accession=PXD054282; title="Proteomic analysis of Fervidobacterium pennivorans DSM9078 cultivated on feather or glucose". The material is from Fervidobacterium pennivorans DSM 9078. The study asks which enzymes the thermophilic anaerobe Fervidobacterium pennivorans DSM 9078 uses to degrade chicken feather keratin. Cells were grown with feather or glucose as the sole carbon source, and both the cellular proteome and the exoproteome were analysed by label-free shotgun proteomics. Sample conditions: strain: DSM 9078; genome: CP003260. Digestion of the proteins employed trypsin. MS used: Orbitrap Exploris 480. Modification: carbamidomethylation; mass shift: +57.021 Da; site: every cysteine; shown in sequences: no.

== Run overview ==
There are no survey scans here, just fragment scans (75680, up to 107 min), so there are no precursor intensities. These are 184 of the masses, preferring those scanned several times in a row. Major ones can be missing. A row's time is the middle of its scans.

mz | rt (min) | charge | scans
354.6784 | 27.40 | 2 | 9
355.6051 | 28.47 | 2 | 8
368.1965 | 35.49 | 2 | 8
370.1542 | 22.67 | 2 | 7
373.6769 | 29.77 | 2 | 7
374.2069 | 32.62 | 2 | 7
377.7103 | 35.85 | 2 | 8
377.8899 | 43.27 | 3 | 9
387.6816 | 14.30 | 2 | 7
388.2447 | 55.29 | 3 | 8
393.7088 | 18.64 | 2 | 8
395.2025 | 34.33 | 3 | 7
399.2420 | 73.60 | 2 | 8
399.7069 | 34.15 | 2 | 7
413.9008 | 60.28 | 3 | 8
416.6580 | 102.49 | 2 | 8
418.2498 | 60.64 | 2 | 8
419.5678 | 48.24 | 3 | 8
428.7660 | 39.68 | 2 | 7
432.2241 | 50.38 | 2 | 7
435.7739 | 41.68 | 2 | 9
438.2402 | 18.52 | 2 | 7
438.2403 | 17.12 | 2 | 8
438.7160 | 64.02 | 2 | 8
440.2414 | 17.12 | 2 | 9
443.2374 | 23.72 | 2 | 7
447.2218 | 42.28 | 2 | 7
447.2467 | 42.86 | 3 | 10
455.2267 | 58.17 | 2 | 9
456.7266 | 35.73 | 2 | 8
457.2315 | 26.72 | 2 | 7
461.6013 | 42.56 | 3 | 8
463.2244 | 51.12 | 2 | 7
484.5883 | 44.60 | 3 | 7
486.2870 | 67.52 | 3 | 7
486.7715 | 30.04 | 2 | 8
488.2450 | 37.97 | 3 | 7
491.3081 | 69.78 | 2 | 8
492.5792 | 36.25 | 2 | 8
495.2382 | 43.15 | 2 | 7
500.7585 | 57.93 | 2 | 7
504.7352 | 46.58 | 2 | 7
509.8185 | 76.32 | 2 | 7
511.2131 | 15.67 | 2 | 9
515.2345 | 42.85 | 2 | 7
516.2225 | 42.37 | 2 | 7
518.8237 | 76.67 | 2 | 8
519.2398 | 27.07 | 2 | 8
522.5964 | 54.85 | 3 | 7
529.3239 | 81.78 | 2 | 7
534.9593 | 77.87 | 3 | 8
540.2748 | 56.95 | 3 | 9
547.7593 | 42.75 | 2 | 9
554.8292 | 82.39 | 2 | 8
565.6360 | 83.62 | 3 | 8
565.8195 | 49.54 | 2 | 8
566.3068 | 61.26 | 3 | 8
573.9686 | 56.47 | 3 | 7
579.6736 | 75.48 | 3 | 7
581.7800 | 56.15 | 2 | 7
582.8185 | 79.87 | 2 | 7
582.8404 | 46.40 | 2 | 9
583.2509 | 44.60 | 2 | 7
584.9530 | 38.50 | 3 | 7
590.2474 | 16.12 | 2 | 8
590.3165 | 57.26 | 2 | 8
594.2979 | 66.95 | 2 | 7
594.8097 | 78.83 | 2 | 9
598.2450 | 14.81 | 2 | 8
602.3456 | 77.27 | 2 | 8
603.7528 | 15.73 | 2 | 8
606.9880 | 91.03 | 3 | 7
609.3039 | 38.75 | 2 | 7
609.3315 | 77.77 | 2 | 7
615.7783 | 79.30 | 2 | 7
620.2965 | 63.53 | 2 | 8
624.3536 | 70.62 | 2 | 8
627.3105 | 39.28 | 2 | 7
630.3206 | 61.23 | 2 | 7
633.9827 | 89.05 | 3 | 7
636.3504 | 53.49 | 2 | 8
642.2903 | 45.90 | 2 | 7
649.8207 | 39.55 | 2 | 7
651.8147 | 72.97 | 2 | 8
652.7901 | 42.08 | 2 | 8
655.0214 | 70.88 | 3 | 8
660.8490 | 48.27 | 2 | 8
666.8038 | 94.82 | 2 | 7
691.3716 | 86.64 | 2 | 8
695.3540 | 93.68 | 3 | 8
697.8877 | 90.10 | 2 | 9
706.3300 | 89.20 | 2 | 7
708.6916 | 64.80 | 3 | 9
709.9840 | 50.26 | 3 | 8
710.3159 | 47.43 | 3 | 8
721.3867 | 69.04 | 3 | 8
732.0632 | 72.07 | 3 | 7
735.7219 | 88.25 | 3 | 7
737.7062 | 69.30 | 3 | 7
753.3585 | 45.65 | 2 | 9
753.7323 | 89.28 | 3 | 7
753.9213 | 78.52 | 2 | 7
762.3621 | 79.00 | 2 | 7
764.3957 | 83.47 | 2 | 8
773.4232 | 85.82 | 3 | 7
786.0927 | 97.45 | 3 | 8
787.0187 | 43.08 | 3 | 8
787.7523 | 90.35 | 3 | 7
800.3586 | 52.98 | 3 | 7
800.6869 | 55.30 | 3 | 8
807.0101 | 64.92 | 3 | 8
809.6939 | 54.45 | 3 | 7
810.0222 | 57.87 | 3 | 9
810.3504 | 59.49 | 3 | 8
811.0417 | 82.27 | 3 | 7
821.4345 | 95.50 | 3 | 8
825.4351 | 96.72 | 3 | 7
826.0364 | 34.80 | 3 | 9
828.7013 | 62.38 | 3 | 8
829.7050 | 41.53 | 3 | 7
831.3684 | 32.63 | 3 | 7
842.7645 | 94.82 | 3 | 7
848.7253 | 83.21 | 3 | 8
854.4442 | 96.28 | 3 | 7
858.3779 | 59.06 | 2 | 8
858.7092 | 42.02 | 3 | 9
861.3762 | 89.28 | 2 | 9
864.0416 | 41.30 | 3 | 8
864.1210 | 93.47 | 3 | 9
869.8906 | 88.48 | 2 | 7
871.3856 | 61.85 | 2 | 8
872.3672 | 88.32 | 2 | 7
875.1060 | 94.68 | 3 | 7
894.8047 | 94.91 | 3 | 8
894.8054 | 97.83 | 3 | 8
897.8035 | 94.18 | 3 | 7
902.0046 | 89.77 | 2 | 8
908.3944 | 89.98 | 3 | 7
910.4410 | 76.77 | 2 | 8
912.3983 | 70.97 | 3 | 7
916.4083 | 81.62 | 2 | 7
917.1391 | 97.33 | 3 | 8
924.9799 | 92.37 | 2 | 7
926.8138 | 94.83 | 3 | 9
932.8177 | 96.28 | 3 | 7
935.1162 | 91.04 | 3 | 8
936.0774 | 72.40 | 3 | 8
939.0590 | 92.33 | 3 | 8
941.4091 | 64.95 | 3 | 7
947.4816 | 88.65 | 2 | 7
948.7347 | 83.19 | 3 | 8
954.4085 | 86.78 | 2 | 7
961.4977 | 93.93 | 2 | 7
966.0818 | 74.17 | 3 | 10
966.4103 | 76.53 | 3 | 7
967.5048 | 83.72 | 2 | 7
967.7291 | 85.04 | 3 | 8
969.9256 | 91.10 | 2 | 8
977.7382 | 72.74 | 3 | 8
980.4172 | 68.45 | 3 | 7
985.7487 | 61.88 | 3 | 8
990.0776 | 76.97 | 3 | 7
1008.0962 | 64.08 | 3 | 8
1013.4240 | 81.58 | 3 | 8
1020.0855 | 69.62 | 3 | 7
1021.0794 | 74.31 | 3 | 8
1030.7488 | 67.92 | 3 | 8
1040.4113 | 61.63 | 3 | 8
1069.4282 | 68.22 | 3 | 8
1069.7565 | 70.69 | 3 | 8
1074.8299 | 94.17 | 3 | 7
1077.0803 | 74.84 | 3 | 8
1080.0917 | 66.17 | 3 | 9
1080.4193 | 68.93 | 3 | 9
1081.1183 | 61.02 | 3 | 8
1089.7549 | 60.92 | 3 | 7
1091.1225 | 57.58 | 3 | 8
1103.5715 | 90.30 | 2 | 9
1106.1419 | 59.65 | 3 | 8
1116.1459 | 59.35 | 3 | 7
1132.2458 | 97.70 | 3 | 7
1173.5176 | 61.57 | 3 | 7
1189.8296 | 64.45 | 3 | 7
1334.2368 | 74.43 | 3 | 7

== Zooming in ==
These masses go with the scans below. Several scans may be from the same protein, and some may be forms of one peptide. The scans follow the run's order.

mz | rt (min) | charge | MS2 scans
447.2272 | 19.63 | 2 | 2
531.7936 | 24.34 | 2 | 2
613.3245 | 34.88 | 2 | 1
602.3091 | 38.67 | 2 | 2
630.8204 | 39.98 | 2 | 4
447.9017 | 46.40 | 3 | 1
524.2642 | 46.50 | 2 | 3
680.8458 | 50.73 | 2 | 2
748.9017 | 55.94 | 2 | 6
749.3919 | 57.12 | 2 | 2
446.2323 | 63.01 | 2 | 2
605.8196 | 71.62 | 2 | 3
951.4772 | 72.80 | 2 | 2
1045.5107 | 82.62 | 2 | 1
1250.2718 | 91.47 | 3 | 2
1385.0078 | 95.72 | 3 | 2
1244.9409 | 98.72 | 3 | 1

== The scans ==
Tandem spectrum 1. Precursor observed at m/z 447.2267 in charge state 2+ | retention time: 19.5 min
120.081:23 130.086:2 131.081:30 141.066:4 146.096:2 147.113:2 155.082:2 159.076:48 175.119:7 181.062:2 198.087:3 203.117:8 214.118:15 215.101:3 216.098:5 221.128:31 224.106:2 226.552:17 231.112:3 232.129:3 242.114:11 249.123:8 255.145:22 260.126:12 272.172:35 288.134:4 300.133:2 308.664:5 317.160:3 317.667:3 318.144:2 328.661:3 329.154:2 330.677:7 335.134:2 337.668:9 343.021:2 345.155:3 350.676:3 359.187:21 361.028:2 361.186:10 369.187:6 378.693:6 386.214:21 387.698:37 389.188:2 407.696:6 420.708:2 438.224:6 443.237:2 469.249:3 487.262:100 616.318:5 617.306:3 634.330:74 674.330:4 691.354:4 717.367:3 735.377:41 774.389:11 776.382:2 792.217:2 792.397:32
Fragment assignments:
* 120.081 = immonium F
* 131.081 = a2
* 141.066 = b2-H2O
* 159.076 = b2
* 175.119 = y1
* 198.087 = TN-H2O internal
* 216.098 = TN internal
* 221.128 = TF-CO internal
* 231.112 = TF-H2O internal
* 232.129 = a3
* 242.114 = b3-H2O
* 249.123 = TF internal
* 255.145 = y2-NH3
* 260.126 = b3
* 272.172 = y2
* 308.664 = y5-H2O++
* 317.667 = y5++
* 359.187 = y6-H2O++
* 369.187 = y3-NH3
* 386.214 = y3
* 387.698 = y7-H2O++
* 438.224 = p-H2O++
* 469.249 = y4-H2O
* 487.262 = y4
* 616.318 = y5-H2O
* 617.306 = y5-NH3
* 634.330 = y5
* 717.367 = y6-H2O
* 735.377 = y6
* 774.389 = y7-H2O
* 792.397 = y7
ID: TGTFTNPR [0.99]

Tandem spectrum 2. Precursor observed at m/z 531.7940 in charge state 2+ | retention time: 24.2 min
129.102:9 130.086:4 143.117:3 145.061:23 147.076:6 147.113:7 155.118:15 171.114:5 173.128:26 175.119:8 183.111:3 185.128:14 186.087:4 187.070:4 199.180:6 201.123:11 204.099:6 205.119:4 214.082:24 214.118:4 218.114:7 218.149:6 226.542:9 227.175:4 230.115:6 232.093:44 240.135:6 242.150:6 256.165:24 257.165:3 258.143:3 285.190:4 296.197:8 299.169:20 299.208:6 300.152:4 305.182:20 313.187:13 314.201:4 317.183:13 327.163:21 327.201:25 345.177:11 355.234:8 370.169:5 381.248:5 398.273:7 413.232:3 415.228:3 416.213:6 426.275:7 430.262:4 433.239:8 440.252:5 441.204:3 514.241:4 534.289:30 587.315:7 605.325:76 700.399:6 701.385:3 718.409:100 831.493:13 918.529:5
Fragment assignments:
* 129.102 = y1-H2O
* 130.086 = y1-NH3
* 145.061 = b2
* 147.113 = y1
* 185.128 = LA internal
* 199.180 = IL-CO internal
* 201.123 = y2-NH3
* 204.099 = a3
* 214.082 = b3-H2O
* 218.149 = y2
* 227.175 = IL internal
* 230.115 = TQ internal
* 232.093 = b3
* 240.135 = GSI-H2O internal
* 258.143 = GSI internal
* 305.182 = y3
* 317.183 = a4
* 327.163 = b4-H2O
* 345.177 = b4
* 415.228 = y4-H2O
* 416.213 = y4-NH3
* 433.239 = y4
* 440.252 = b5-H2O
* 534.289 = y5
* 587.315 = y6-H2O
* 605.325 = y6
* 700.399 = y7-H2O
* 701.385 = y7-NH3
* 718.409 = y7
* 831.493 = y8
* 918.529 = y9
ID: SGSILATQSAK [0.99]

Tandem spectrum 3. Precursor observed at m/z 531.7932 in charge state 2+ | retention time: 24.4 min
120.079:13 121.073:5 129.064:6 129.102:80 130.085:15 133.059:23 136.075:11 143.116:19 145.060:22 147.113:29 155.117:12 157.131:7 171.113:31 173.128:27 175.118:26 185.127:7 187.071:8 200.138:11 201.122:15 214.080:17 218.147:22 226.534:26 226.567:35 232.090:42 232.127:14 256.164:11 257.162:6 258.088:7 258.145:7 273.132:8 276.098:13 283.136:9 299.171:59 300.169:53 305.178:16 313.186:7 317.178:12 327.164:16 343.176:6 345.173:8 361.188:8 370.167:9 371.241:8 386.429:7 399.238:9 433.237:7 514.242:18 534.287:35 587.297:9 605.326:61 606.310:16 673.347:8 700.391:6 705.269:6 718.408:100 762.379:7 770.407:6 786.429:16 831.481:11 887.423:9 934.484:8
Same precursor as scan 2 and at about the same time. Shared peaks include scan 2's y1, y2, y3, y4, y5, y6, y7 and y8.
Fragment assignments:
* 129.102 = y1-H2O
* 130.085 = y1-NH3
* 145.060 = b2
* 147.113 = y1
* 200.138 = y2-H2O
* 201.122 = y2-NH3
* 214.080 = b3-H2O
* 218.147 = y2
* 232.090 = b3
* 305.178 = y3
* 317.178 = a4
* 327.164 = b4-H2O
* 345.173 = b4
* 433.237 = y4
* 534.287 = y5
* 605.326 = y6
* 700.391 = y7-H2O
* 718.408 = y7
* 831.481 = y8
ID: SGSILATQSAK [0.99]

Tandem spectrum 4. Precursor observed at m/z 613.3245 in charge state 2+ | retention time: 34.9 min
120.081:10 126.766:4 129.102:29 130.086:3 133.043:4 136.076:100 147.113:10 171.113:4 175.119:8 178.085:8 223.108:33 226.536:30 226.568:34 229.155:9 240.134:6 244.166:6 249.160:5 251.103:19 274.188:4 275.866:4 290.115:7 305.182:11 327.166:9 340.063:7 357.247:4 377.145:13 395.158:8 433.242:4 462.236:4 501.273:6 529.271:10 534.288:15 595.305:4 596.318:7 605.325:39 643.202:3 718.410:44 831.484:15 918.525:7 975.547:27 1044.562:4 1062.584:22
Against scan 2, the neutral mass is about 163.06 Da heavier. The peaks in common include that scan's y1, y3, y4, y5, y6, y7 and y9. Shifted by that mass: scan 2's b3 to 395.158 (b4 here).
Fragment assignments:
* 129.102 = y1-H2O
* 130.086 = y1-NH3
* 136.076 = immonium Y
* 147.113 = y1
* 223.108 = a2
* 251.103 = b2
* 290.115 = b3-H2O
* 305.182 = y3
* 377.145 = b4-H2O
* 395.158 = b4
* 433.242 = y4
* 534.288 = y5
* 605.325 = y6
* 718.410 = y7
* 918.525 = y9
* 975.547 = y10
* 1044.562 = y11-H2O
* 1062.584 = y11
ID: YSGSILATQSAK [0.99]

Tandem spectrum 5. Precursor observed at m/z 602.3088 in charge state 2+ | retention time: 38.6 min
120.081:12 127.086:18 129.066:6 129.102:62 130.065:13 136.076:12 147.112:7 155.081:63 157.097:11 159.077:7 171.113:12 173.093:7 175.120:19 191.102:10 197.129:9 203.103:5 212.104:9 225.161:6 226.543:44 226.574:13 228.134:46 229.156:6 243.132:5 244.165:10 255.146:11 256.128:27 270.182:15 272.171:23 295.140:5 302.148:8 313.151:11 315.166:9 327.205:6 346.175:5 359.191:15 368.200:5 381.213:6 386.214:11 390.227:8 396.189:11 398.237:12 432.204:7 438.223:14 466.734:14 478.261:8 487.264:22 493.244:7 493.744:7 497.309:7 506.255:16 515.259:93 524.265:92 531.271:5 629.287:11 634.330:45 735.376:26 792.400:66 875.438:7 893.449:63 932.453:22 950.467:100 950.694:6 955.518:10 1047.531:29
Relative to scan 1, this peptide measures about 310.16 Da heavier. Shared peaks include scan 1's y1, y2, y3, y4, y5, y6 and y7.
Fragment assignments:
* 120.081 = immonium F
* 127.086 = PG-CO internal
* 129.102 = a2
* 155.081 = PG internal
* 157.097 = b2
* 159.077 = GT internal
* 175.120 = y1
* 197.129 = VP internal
* 212.104 = NP internal
* 255.146 = y2-NH3
* 256.128 = PGT internal
* 272.171 = y2
* 295.140 = TNP-H2O internal
* 313.151 = TNP internal
* 359.191 = y6-H2O++
* 386.214 = y3
* 438.223 = y8-H2O++
* 466.734 = y9-H2O++
* 487.264 = y4
* 515.259 = y10-H2O++
* 524.265 = y10++
* 634.330 = y5
* 735.376 = y6
* 792.400 = y7
* 875.438 = y8-H2O
* 893.449 = y8
* 932.453 = b10
* 950.467 = y9
* 1047.531 = y10
ID: GVPGTGTFTNPR [0.99]

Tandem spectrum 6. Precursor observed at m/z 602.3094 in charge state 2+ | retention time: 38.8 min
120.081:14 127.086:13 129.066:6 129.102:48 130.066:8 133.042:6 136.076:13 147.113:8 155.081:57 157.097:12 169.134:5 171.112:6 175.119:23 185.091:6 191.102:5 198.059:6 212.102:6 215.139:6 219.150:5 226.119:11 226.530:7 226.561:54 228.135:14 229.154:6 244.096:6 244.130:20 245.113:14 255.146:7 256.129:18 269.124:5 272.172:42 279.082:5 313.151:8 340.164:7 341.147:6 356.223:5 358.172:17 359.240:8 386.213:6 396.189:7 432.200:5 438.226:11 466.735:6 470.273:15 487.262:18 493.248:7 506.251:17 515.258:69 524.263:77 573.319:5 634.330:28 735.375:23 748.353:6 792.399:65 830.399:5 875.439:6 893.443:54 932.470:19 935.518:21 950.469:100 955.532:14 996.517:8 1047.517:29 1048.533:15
The same precursor as scan 5 and at about the same time. Recurring here: scan 5's y4, y5, y6, y7, y8, y9, y10 and y10++.
Fragment assignments:
* 120.081 = immonium F
* 127.086 = PG-CO internal
* 129.102 = a2
* 155.081 = PG internal
* 157.097 = b2
* 175.119 = y1
* 212.102 = NP internal
* 255.146 = y2-NH3
* 256.129 = PGT internal
* 272.172 = y2
* 313.151 = TNP internal
* 386.213 = y3
* 438.226 = y8-H2O++
* 466.735 = y9-H2O++
* 487.262 = y4
* 515.258 = y10-H2O++
* 524.263 = y10++
* 634.330 = y5
* 735.375 = y6
* 792.399 = y7
* 875.439 = y8-H2O
* 893.443 = y8
* 950.469 = y9
* 1047.517 = y10
ID: GVPGTGTFTNPR [0.99]

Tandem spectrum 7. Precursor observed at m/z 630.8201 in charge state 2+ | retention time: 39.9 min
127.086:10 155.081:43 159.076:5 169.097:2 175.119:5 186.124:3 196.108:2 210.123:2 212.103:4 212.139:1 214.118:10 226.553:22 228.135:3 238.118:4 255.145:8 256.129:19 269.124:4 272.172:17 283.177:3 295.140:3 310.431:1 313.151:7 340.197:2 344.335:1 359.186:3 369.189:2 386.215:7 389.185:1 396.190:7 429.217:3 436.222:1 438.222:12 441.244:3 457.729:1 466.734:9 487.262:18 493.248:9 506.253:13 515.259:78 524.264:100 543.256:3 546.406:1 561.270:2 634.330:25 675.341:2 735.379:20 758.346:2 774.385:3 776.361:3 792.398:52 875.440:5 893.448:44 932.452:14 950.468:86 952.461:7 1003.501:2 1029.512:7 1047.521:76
Against scan 6, the neutral mass is about 57.02 Da heavier. Recurring here: that scan's y4, y5, y6, y7, y8, y9, y10 and y10++. Moved by the same mass: scan 6's b2 to 214.118 (b3 here).
Fragment assignments:
* 127.086 = PG-CO internal
* 155.081 = PG internal
* 159.076 = GT internal
* 175.119 = y1
* 186.124 = a3
* 196.108 = b3-H2O
* 212.103 = NP internal
* 214.118 = b3
* 238.118 = PGT-H2O internal
* 255.145 = y2-NH3
* 256.129 = PGT internal
* 272.172 = y2
* 295.140 = TNP-H2O internal
* 313.151 = TNP internal
* 359.186 = y6-H2O++
* 369.189 = y3-NH3
* 386.215 = y3
* 438.222 = y8-H2O++
* 466.734 = y9-H2O++
* 487.262 = y4
* 515.259 = y10-H2O++
* 524.264 = y10++
* 561.270 = PGTGTF internal
* 634.330 = y5
* 735.379 = y6
* 774.385 = b9
* 792.398 = y7
* 893.448 = y8
* 932.452 = y9-H2O
* 950.468 = y9
* 1029.512 = y10-H2O
* 1047.521 = y10
ID: GGVPGTGTFTNPR [0.99]

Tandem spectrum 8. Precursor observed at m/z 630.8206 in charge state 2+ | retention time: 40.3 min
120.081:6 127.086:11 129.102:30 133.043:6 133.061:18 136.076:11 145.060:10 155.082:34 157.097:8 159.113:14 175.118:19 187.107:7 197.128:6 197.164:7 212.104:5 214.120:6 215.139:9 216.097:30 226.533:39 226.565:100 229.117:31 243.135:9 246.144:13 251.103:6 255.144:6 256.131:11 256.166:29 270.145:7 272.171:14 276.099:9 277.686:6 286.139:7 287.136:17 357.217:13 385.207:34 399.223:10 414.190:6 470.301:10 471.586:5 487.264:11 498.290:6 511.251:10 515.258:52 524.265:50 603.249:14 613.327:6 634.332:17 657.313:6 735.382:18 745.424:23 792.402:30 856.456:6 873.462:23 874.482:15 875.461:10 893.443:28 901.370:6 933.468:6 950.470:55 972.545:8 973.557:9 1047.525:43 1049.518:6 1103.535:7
The same precursor as scan 7 and at about the same time. The peaks in common include scan 7's y4, y5, y6, y7, y8, y9, y10 and y10++.
Fragment assignments:
* 120.081 = immonium F
* 175.118 = y1
* 214.120 = b3
* 216.097 = GTG internal
* 255.144 = y2-NH3
* 256.131 = PGT internal
* 272.171 = y2
* 487.264 = y4
* 515.258 = y10-H2O++
* 524.265 = y10++
* 634.332 = y5
* 735.382 = y6
* 792.402 = y7
* 893.443 = y8
* 950.470 = y9
* 1047.525 = y10
ID: GGVPGTGTFTNPR [0.99]

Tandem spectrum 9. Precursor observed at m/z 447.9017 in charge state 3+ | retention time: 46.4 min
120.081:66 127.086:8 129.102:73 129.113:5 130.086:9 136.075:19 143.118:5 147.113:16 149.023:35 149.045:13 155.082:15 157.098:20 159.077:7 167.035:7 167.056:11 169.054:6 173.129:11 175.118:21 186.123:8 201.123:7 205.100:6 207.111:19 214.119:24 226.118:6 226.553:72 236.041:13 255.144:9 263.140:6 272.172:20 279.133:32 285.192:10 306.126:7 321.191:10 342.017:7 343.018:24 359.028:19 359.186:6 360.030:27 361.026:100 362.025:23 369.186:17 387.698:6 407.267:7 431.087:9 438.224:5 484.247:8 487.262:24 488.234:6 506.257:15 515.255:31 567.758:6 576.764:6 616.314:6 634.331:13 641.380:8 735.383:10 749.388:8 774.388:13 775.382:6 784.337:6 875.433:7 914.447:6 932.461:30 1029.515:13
Compared with scan 8, this peptide measures about 81.06 Da heavier. Recurring here: that scan's y1, y2, y4 and y5.
Fragment assignments:
* 120.081 = immonium F
* 127.086 = PG-CO internal
* 129.102 = a2
* 129.113 = immonium R
* 155.082 = PG internal
* 157.098 = b2
* 159.077 = GT internal
* 175.118 = y1
* 186.123 = a3
* 214.119 = b3
* 255.144 = y2-NH3
* 272.172 = y2
* 359.186 = y6++
* 369.186 = y3-NH3
* 387.698 = y7++
* 438.224 = y8++
* 487.262 = y4
* 506.257 = y10-H2O++
* 515.255 = y10++
* 616.314 = y5-H2O
* 634.331 = y5
* 774.388 = y7
* 875.433 = y8
* 914.447 = y9-H2O
* 932.461 = y9
* 1029.515 = y10
ID: VGGVPGTGT(-18.01)FTNPR [0.70]; else VGGVPGT(-18.01)GTFTNPR [0.10]

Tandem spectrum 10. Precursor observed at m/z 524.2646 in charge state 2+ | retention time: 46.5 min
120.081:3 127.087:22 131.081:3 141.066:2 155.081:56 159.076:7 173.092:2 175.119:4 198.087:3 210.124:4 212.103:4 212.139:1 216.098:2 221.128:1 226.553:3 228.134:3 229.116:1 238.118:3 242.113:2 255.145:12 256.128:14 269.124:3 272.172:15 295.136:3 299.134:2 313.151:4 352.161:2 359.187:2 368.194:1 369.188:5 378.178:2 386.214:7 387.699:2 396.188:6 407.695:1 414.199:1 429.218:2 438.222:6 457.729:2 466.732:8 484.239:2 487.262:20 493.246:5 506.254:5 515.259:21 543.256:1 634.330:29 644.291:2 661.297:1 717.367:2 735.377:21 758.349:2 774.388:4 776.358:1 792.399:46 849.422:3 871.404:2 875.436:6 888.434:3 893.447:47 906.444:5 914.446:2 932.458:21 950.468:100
Compared with scan 1, the neutral mass is about 154.08 Da heavier. Shared peaks include scan 1's y1, y2, y3, y4, y5, y6 and y7. Moved by the same mass: that scan's b2 to 313.151 (b4 here), b3 to 414.199 (b5 here).
Fragment assignments:
* 120.081 = immonium F
* 127.087 = a2
* 131.081 = GT-CO internal
* 141.066 = GT-H2O internal
* 155.081 = b2
* 159.076 = GT internal
* 175.119 = y1
* 198.087 = TN-H2O internal
* 212.103 = NP internal
* 216.098 = TN internal
* 228.134 = a3
* 238.118 = b3-H2O
* 255.145 = y2-NH3
* 256.128 = b3
* 272.172 = y2
* 295.136 = b4-H2O
* 313.151 = b4
* 359.187 = y6-H2O++
* 368.194 = y6++
* 369.188 = y3-NH3
* 386.214 = y3
* 387.699 = y7-H2O++
* 396.188 = b5-H2O
* 414.199 = b5
* 438.222 = y8-H2O++
* 466.732 = y9-H2O++
* 487.262 = y4
* 515.259 = p-H2O++
* 543.256 = b6-H2O
* 634.330 = y5
* 717.367 = y6-H2O
* 735.377 = y6
* 758.349 = b8-H2O
* 774.388 = y7-H2O
* 776.358 = b8
* 792.399 = y7
* 875.436 = y8-H2O
* 893.447 = y8
* 932.458 = y9-H2O
* 950.468 = y9
ID: PGTGTFTNPR [0.99]

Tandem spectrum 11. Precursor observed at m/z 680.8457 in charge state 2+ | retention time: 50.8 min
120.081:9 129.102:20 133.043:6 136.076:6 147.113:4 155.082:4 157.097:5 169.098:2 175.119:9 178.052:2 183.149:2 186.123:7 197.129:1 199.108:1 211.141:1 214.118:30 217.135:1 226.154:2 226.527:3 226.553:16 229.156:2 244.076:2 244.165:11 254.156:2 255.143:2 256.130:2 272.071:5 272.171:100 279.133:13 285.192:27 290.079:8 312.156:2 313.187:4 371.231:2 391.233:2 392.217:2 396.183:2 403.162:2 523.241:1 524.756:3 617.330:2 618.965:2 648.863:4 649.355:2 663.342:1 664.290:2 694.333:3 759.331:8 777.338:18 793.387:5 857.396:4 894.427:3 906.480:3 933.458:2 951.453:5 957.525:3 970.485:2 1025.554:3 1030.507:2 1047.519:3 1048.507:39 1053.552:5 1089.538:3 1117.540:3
Fragment assignments:
* 120.081 = immonium F
* 129.102 = a2
* 155.082 = PG internal
* 157.097 = b2
* 175.119 = y1
* 186.123 = a3
* 197.129 = VP internal
* 214.118 = b3
* 255.143 = y2-NH3
* 256.130 = PGT internal
* 272.171 = y2
* 285.192 = a4
* 313.187 = b4
* 524.756 = y10++
* 793.387 = y7
* 894.427 = y8
* 951.453 = y9
* 1048.507 = y10
ID: VGGVPGTGTFTN(+0.98)PR [0.99]

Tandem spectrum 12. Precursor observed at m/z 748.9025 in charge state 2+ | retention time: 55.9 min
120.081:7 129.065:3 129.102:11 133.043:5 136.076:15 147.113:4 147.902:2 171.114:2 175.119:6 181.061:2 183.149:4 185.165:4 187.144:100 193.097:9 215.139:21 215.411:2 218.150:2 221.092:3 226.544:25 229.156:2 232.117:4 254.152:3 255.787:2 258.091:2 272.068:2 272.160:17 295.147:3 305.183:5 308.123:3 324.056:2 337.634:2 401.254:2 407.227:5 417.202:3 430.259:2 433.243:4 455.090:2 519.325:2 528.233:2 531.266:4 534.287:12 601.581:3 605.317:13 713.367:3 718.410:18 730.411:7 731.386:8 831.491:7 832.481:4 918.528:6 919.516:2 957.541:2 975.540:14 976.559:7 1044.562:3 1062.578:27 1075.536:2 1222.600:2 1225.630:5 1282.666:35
Against scan 4, this peptide measures about 271.16 Da heavier. Shared peaks include that scan's y3, y4, y5, y6, y7, y9, y10 and y11.
Fragment assignments:
* 129.102 = y1-H2O
* 136.076 = immonium Y
* 147.113 = y1
* 171.114 = IG internal
* 187.144 = a2
* 193.097 = GY-CO internal
* 215.139 = b2
* 218.150 = y2
* 221.092 = GY internal
* 254.152 = b3-H2O
* 272.160 = b3
* 305.183 = y3
* 308.123 = GYS internal
* 433.243 = y4
* 534.287 = y5
* 605.317 = y6
* 718.410 = y7
* 831.491 = y8
* 918.528 = y9
* 957.541 = y10-H2O
* 975.540 = y10
* 1044.562 = y11-H2O
* 1062.578 = y11
* 1225.630 = y12
* 1282.666 = y13
ID: TIGYSGSILATQSAK [0.99]

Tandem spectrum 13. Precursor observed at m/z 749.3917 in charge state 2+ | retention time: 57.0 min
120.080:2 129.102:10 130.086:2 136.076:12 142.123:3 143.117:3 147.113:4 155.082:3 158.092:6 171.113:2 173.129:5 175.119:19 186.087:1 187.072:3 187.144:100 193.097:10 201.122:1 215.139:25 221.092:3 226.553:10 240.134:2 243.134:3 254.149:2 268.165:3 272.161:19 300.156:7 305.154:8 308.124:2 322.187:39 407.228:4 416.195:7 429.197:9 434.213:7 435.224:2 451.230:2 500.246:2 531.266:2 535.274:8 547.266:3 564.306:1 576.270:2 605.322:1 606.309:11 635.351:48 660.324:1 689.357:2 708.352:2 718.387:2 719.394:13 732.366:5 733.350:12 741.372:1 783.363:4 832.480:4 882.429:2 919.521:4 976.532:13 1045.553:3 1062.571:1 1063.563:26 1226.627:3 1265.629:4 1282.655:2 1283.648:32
Relative to scan 12, the neutral mass is about 0.98 Da heavier. The peaks in common include that scan's b2, b3 and y1. Shifted by that mass: that scan's y5 to 535.274, y6 to 606.309, y7 to 719.394, y8 to 832.480, y10 to 976.532.
Fragment assignments:
* 129.102 = y1-H2O
* 130.086 = y1-NH3
* 136.076 = immonium Y
* 143.117 = IG-CO internal
* 147.113 = y1
* 171.113 = IG internal
* 187.144 = a2
* 193.097 = GY-CO internal
* 201.122 = y2-NH3
* 215.139 = b2
* 221.092 = GY internal
* 254.149 = b3-H2O
* 272.161 = b3
* 308.124 = GYS internal
* 407.228 = a4
* 435.224 = b4
* 535.274 = y5
* 606.309 = y6
* 719.394 = y7
* 832.480 = y8
* 976.532 = y10
* 1045.553 = y11-H2O
* 1063.563 = y11
* 1226.627 = y12
* 1265.629 = y13-H2O
* 1283.648 = y13
ID: TIGYSGSILATQ(+0.98)SAK [0.90]

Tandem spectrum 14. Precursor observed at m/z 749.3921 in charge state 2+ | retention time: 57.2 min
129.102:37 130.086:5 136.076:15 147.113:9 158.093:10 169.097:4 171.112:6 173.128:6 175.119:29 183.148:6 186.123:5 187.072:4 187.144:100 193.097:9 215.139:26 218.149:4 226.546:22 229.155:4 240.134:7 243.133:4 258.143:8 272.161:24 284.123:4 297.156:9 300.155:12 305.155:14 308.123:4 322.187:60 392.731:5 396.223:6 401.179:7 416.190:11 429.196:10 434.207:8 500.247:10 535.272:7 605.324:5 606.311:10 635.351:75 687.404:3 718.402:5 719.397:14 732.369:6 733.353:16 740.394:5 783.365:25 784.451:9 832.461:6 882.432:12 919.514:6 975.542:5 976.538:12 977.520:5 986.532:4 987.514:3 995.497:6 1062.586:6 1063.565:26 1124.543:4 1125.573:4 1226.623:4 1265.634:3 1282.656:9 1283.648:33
Same precursor as scan 13 and at about the same time. The peaks in common include that scan's y1, y5, y6, y7, y10, y11, y12 and y13.
Fragment assignments:
* 129.102 = y1-H2O
* 130.086 = y1-NH3
* 136.076 = immonium Y
* 147.113 = y1
* 187.144 = a2
* 215.139 = b2
* 218.149 = y2
* 240.134 = GSI-H2O internal
* 258.143 = GSI internal
* 272.161 = b3
* 308.123 = GYS internal
* 535.272 = y5
* 606.311 = y6
* 719.397 = y7
* 740.394 = p-H2O++
* 919.514 = y9
* 976.538 = y10
* 1063.565 = y11
* 1226.623 = y12
* 1265.634 = y13-H2O
* 1283.648 = y13
ID: TIGYSGSILATQ(+0.98)SAK [0.95]

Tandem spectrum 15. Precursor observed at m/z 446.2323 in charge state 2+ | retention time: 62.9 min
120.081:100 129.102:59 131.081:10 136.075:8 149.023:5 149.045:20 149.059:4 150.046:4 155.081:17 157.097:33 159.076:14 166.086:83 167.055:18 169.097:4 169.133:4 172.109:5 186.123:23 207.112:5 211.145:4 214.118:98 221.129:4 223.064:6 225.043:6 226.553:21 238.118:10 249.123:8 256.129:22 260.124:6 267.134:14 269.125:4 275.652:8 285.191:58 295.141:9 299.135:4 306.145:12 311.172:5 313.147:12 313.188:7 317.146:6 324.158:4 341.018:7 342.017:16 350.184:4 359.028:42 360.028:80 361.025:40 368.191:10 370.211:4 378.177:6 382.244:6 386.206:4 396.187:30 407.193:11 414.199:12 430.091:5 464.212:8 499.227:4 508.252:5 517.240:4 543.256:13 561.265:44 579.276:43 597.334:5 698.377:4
Against scan 11, the neutral mass is about 469.23 Da lighter. Recurring here: that scan's b2, b3 and b4. Moved by the same mass: that scan's y7 to 324.158 (y3 here), y10 to 579.276 (y6 here).
Fragment assignments:
* 120.081 = immonium F
* 129.102 = a2
* 131.081 = GT-CO internal
* 155.081 = PG internal
* 157.097 = b2
* 159.076 = GT internal
* 166.086 = y1
* 186.123 = a3
* 214.118 = b3
* 238.118 = PGT-H2O internal
* 249.123 = y2-H2O
* 256.129 = PGT internal
* 260.124 = TGT internal
* 267.134 = y2
* 285.191 = a4
* 306.145 = y3-H2O
* 311.172 = GGVP internal
* 313.188 = b4
* 317.146 = GTGT internal
* 324.158 = y3
* 407.193 = y4-H2O
* 414.199 = PGTGT internal
* 464.212 = y5-H2O
* 561.265 = y6-H2O
* 579.276 = y6
ID: VGGVPGTGTF [0.99]

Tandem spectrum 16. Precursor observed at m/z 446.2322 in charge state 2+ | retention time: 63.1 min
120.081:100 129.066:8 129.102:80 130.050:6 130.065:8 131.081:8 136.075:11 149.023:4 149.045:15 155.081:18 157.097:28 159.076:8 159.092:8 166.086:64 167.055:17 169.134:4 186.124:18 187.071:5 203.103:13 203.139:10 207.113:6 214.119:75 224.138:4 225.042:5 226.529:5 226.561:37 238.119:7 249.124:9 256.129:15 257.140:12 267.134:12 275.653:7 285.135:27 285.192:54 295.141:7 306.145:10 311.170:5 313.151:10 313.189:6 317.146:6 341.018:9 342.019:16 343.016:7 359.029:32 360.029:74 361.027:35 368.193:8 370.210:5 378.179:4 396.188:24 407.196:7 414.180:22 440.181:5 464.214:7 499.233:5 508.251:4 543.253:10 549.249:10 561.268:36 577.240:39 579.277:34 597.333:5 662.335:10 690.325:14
The same precursor as scan 15 and at about the same time. The peaks in common include that scan's b2, b3, b4, y1, y2 and y6.
Fragment assignments:
* 120.081 = immonium F
* 129.102 = a2
* 131.081 = GT-CO internal
* 155.081 = PG internal
* 157.097 = b2
* 159.076 = GT internal
* 166.086 = y1
* 186.124 = a3
* 214.119 = b3
* 238.119 = PGT-H2O internal
* 249.124 = y2-H2O
* 256.129 = PGT internal
* 267.134 = y2
* 285.192 = a4
* 306.145 = y3-H2O
* 311.170 = GGVP internal
* 313.151 = PGTG internal
* 313.189 = b4
* 317.146 = GTGT internal
* 407.196 = y4-H2O
* 464.214 = y5-H2O
* 561.268 = y6-H2O
* 579.277 = y6
ID: VGGVPGTGTF [0.98]

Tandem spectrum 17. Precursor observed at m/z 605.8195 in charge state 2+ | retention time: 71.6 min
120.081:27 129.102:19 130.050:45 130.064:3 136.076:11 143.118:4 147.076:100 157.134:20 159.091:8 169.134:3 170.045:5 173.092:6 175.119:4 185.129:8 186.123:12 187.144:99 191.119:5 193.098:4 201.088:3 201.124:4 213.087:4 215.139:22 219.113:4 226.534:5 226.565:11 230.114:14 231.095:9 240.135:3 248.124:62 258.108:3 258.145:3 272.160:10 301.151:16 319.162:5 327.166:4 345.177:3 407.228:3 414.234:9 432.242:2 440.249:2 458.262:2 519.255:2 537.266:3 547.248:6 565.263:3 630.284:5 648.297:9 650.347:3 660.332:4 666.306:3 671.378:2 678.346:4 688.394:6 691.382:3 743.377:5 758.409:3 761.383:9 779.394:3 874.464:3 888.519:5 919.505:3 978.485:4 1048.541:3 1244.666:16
Against scan 12, this peptide measures about 286.17 Da lighter. Recurring here: scan 12's b2 and b3. Moved by the same mass: that scan's y4 to 147.076 (y1 here), y5 to 248.124 (y2 here), y7 to 432.242 (y4 here).
Fragment assignments:
* 130.050 = y1-NH3
* 136.076 = immonium Y
* 147.076 = y1
* 157.134 = LA-CO internal
* 173.092 = AT internal
* 185.129 = LA internal
* 187.144 = a2
* 201.124 = SI internal
* 215.139 = b2
* 230.114 = y2-H2O
* 231.095 = y2-NH3
* 240.135 = GSI-H2O internal
* 248.124 = y2
* 258.145 = GSI internal
* 272.160 = b3
* 301.151 = y3-H2O
* 319.162 = y3
* 345.177 = SGSI internal
* 414.234 = y4-H2O
* 432.242 = y4
* 648.297 = b7-H2O
* 666.306 = b7
* 671.378 = y7-H2O
* 758.409 = y8-H2O
* 761.383 = b8-H2O
* 779.394 = b8
* 874.464 = b9-H2O
* 978.485 = y10-H2O
ID: TIGYSGSILATQ [0.99]

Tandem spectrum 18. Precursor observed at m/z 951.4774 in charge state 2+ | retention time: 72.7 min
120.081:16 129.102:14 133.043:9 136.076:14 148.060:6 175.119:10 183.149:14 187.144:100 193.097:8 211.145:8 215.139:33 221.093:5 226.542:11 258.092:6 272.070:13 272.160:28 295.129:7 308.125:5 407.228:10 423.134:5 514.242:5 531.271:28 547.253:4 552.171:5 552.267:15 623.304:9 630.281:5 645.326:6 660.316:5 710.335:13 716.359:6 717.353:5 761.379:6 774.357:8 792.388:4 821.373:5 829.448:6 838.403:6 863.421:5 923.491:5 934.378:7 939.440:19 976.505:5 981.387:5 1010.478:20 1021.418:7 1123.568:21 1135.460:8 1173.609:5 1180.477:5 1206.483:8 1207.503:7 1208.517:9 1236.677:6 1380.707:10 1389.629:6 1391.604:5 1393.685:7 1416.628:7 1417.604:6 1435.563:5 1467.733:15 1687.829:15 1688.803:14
Relative to scan 12, the neutral mass is about 405.15 Da heavier. Recurring here: that scan's b2 and b3. Moved by the same mass: scan 12's y1 to 552.267 (y4 here), y2 to 623.304 (y5 here), y3 to 710.335 (y6 here), y5 to 939.440 (y8 here), y6 to 1010.478 (y9 here).
Fragment assignments:
* 120.081 = immonium F
* 136.076 = immonium Y
* 148.060 = y1
* 187.144 = a2
* 193.097 = GY-CO internal
* 215.139 = b2
* 221.093 = GY internal
* 272.160 = b3
* 295.129 = y2
* 308.125 = GYS internal
* 552.267 = y4
* 623.304 = y5
* 710.335 = y6
* 761.379 = b8-H2O
* 821.373 = y7-NH3
* 939.440 = y8
* 1010.478 = y9
* 1123.568 = y10
* 1380.707 = y13
* 1467.733 = y14
* 1687.829 = y16
ID: TIGYSGSILATQSAKEFE [0.99]

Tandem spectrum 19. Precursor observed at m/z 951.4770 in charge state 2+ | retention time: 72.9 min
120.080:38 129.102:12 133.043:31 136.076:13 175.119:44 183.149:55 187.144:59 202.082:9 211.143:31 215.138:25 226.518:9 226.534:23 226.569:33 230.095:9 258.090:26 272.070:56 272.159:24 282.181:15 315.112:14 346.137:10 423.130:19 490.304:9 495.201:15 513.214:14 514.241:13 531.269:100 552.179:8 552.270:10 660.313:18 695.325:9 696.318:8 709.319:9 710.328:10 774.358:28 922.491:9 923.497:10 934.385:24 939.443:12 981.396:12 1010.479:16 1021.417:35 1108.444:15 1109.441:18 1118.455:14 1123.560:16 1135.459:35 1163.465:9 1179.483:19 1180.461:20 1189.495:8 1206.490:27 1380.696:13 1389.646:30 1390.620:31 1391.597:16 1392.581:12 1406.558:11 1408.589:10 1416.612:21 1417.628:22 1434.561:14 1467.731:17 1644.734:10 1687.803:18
Same precursor as scan 18 and at about the same time. The peaks in common include scan 18's y4, y6, y8, y9, y10, y13, y14 and y16.
Fragment assignments:
* 120.080 = immonium F
* 136.076 = immonium Y
* 187.144 = a2
* 215.138 = b2
* 272.159 = b3
* 552.270 = y4
* 710.328 = y6
* 939.443 = y8
* 1010.479 = y9
* 1123.560 = y10
* 1380.696 = y13
* 1467.731 = y14
* 1687.803 = y16
ID: TIGYSGSILATQSAKEFE [0.99]

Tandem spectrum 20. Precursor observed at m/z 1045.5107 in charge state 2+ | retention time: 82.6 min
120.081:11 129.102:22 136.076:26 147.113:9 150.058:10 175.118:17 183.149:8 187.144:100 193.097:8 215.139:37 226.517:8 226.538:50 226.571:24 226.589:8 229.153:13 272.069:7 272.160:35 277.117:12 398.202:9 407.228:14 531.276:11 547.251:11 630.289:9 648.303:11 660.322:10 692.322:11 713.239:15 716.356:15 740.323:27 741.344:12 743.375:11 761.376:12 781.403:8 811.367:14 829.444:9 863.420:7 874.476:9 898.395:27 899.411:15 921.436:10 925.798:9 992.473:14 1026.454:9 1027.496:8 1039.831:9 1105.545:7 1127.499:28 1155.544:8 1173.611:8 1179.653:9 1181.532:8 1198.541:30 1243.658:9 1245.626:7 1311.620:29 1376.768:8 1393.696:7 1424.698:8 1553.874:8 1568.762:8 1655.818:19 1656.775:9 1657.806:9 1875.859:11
Against scan 18, this peptide measures about 188.07 Da heavier. The peaks in common include that scan's b2 and b3. Moved by the same mass: scan 18's y4 to 740.323 (y6 here), y5 to 811.367 (y7 here), y6 to 898.395 (y8 here), y8 to 1127.499 (y10 here), y9 to 1198.541 (y11 here).
Fragment assignments:
* 120.081 = immonium F
* 136.076 = immonium Y
* 150.058 = y1
* 187.144 = a2
* 215.139 = b2
* 272.160 = b3
* 277.117 = EF internal
* 648.303 = b7-H2O
* 740.323 = y6
* 761.376 = b8-H2O
* 811.367 = y7
* 874.476 = b9-H2O
* 898.395 = y8
* 1026.454 = y9
* 1127.499 = y10
* 1198.541 = y11
* 1311.620 = y12
* 1424.698 = y13
* 1568.762 = y15
* 1875.859 = y18
ID: TIGYSGSILATQSAKEFEGM [0.99]

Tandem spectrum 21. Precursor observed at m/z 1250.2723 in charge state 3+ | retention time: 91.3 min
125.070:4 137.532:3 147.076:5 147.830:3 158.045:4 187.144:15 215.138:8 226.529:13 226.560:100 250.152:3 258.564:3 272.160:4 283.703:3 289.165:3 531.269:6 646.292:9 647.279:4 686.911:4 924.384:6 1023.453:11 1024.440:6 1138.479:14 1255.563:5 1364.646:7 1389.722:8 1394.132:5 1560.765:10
Fragment assignments:
* 187.144 = a2
* 215.138 = b2
* 272.160 = b3
* 289.165 = y2
* 646.292 = y5
* 924.384 = y7
* 1023.453 = y8
* 1138.479 = y9
* 1364.646 = y11
* 1560.765 = y13
ID: TIGYSGSILATQSAKEFEGM(+15.99)TPVLIDVYDQNDNR [0.90]

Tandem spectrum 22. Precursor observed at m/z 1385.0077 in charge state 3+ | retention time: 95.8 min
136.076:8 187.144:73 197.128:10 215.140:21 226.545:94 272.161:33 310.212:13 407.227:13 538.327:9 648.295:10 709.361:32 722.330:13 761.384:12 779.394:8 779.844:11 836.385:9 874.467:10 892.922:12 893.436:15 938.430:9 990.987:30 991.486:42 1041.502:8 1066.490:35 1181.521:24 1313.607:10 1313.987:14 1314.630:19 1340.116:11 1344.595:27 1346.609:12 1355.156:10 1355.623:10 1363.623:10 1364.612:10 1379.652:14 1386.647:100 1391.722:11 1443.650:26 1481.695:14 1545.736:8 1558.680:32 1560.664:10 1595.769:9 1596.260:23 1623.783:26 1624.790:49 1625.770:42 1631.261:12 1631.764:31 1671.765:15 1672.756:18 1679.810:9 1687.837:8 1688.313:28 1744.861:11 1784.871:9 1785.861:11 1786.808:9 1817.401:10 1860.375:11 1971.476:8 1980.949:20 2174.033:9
Compared with scan 17, the neutral mass is about 2942.38 Da heavier. The peaks in common include scan 17's b2, b3 and b8.
Fragment assignments:
* 136.076 = immonium Y
* 187.144 = a2
* 197.128 = b2-H2O
* 215.140 = b2
* 272.161 = b3
* 310.212 = PVL internal
* 538.327 = PVLID internal
* 648.295 = b7-H2O
* 709.361 = y5
* 722.330 = y11++
* 761.384 = b8-H2O
* 779.394 = b8
* 779.844 = y12++
* 836.385 = y13++
* 874.467 = b9-H2O
* 892.922 = y14++
* 938.430 = y7
* 990.987 = y16++
* 991.486 = y16++ iso1
* 1041.502 = y17++
* 1066.490 = y8
* 1181.521 = y9
* 1344.595 = y10
* 1443.650 = y11
* 1558.680 = y12
* 1595.769 = y27++
* 1596.260 = y27++ iso1
* 1631.261 = y28++
* 1631.764 = y28++ iso1
* 1671.765 = y13
* 1672.756 = y13 iso1
* 1687.837 = y29++
* 1784.871 = y14
* 1785.861 = y14 iso1
* 1980.949 = y16
ID: TIGYSGSILATQSAKEFEGMTPVLIDVYDQNDNRYEK [0.90]

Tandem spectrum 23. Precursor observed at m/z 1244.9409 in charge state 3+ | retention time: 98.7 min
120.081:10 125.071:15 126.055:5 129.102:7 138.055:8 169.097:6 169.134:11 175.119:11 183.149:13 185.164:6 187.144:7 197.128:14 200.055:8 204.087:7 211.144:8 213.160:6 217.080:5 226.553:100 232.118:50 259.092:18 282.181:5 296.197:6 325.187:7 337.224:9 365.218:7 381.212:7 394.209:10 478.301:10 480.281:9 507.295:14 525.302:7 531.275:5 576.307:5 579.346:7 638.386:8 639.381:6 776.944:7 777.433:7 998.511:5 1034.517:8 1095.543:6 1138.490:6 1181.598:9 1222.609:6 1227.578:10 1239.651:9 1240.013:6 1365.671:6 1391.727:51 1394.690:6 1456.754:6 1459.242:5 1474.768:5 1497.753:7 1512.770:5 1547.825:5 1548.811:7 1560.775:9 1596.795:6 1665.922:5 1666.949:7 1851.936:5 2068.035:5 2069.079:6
Fragment assignments:
* 120.081 = immonium F
* 175.119 = y1
* 187.144 = a2
* 197.128 = b2-H2O
* 1138.490 = y9
* 1227.578 = y21++
* 1560.775 = y13
ID: TIGYSGSILATQSAKEFEGMTPVLIDVYDQNDNR [0.40]

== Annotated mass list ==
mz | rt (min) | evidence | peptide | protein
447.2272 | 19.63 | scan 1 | TGTFTNPR | Uncharacterized protein (H9UD27)
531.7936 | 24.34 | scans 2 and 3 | SGSILATQSAK | Uncharacterized protein (H9UD27)
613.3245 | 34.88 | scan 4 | YSGSILATQSAK | Uncharacterized protein (H9UD27)
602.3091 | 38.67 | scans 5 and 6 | GVPGTGTFTNPR | Uncharacterized protein (H9UD27)
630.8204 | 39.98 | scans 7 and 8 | GGVPGTGTFTNPR | Uncharacterized protein (H9UD27)
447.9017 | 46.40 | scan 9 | VGGVPGTGT(-18.01)FTNPR (site uncertain) | Uncharacterized protein (H9UD27)
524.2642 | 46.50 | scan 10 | PGTGTFTNPR | Uncharacterized protein (H9UD27)
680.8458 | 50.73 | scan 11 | VGGVPGTGTFTN(+0.98)PR | Uncharacterized protein (H9UD27)
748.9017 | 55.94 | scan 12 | TIGYSGSILATQSAK | Uncharacterized protein (H9UD27)
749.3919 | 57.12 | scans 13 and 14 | TIGYSGSILATQ(+0.98)SAK | Uncharacterized protein (H9UD27)
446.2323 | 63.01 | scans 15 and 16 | VGGVPGTGTF | Uncharacterized protein (H9UD27)
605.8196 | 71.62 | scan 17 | TIGYSGSILATQ | Uncharacterized protein (H9UD27)
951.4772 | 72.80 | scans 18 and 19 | TIGYSGSILATQSAKEFE | Uncharacterized protein (H9UD27)
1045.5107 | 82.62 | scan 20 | TIGYSGSILATQSAKEFEGM | Uncharacterized protein (H9UD27)
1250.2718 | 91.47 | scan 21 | TIGYSGSILATQSAKEFEGM(+15.99)TPVLIDVYDQNDNR | Uncharacterized protein (H9UD27)
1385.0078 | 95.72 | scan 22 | TIGYSGSILATQSAKEFEGMTPVLIDVYDQNDNRYEK | Uncharacterized protein (H9UD27)
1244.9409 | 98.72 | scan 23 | TIGYSGSILATQSAKEFEGMTPVLIDVYDQNDNR (only a guess) | Uncharacterized protein (H9UD27), if the peptide is right

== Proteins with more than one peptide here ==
- Scans 1, 2, 3, 4, 5, 6, 7, 8, 9, 10, 11, 12, 13, 14, 15, 16, 17, 18, 19, 20, 21 and 22: 14 peptides of Uncharacterized protein (Ferpe_1343, H9UD27). These scans cover residues 450-500 of its 804 residues. Scan 23 may belong here too.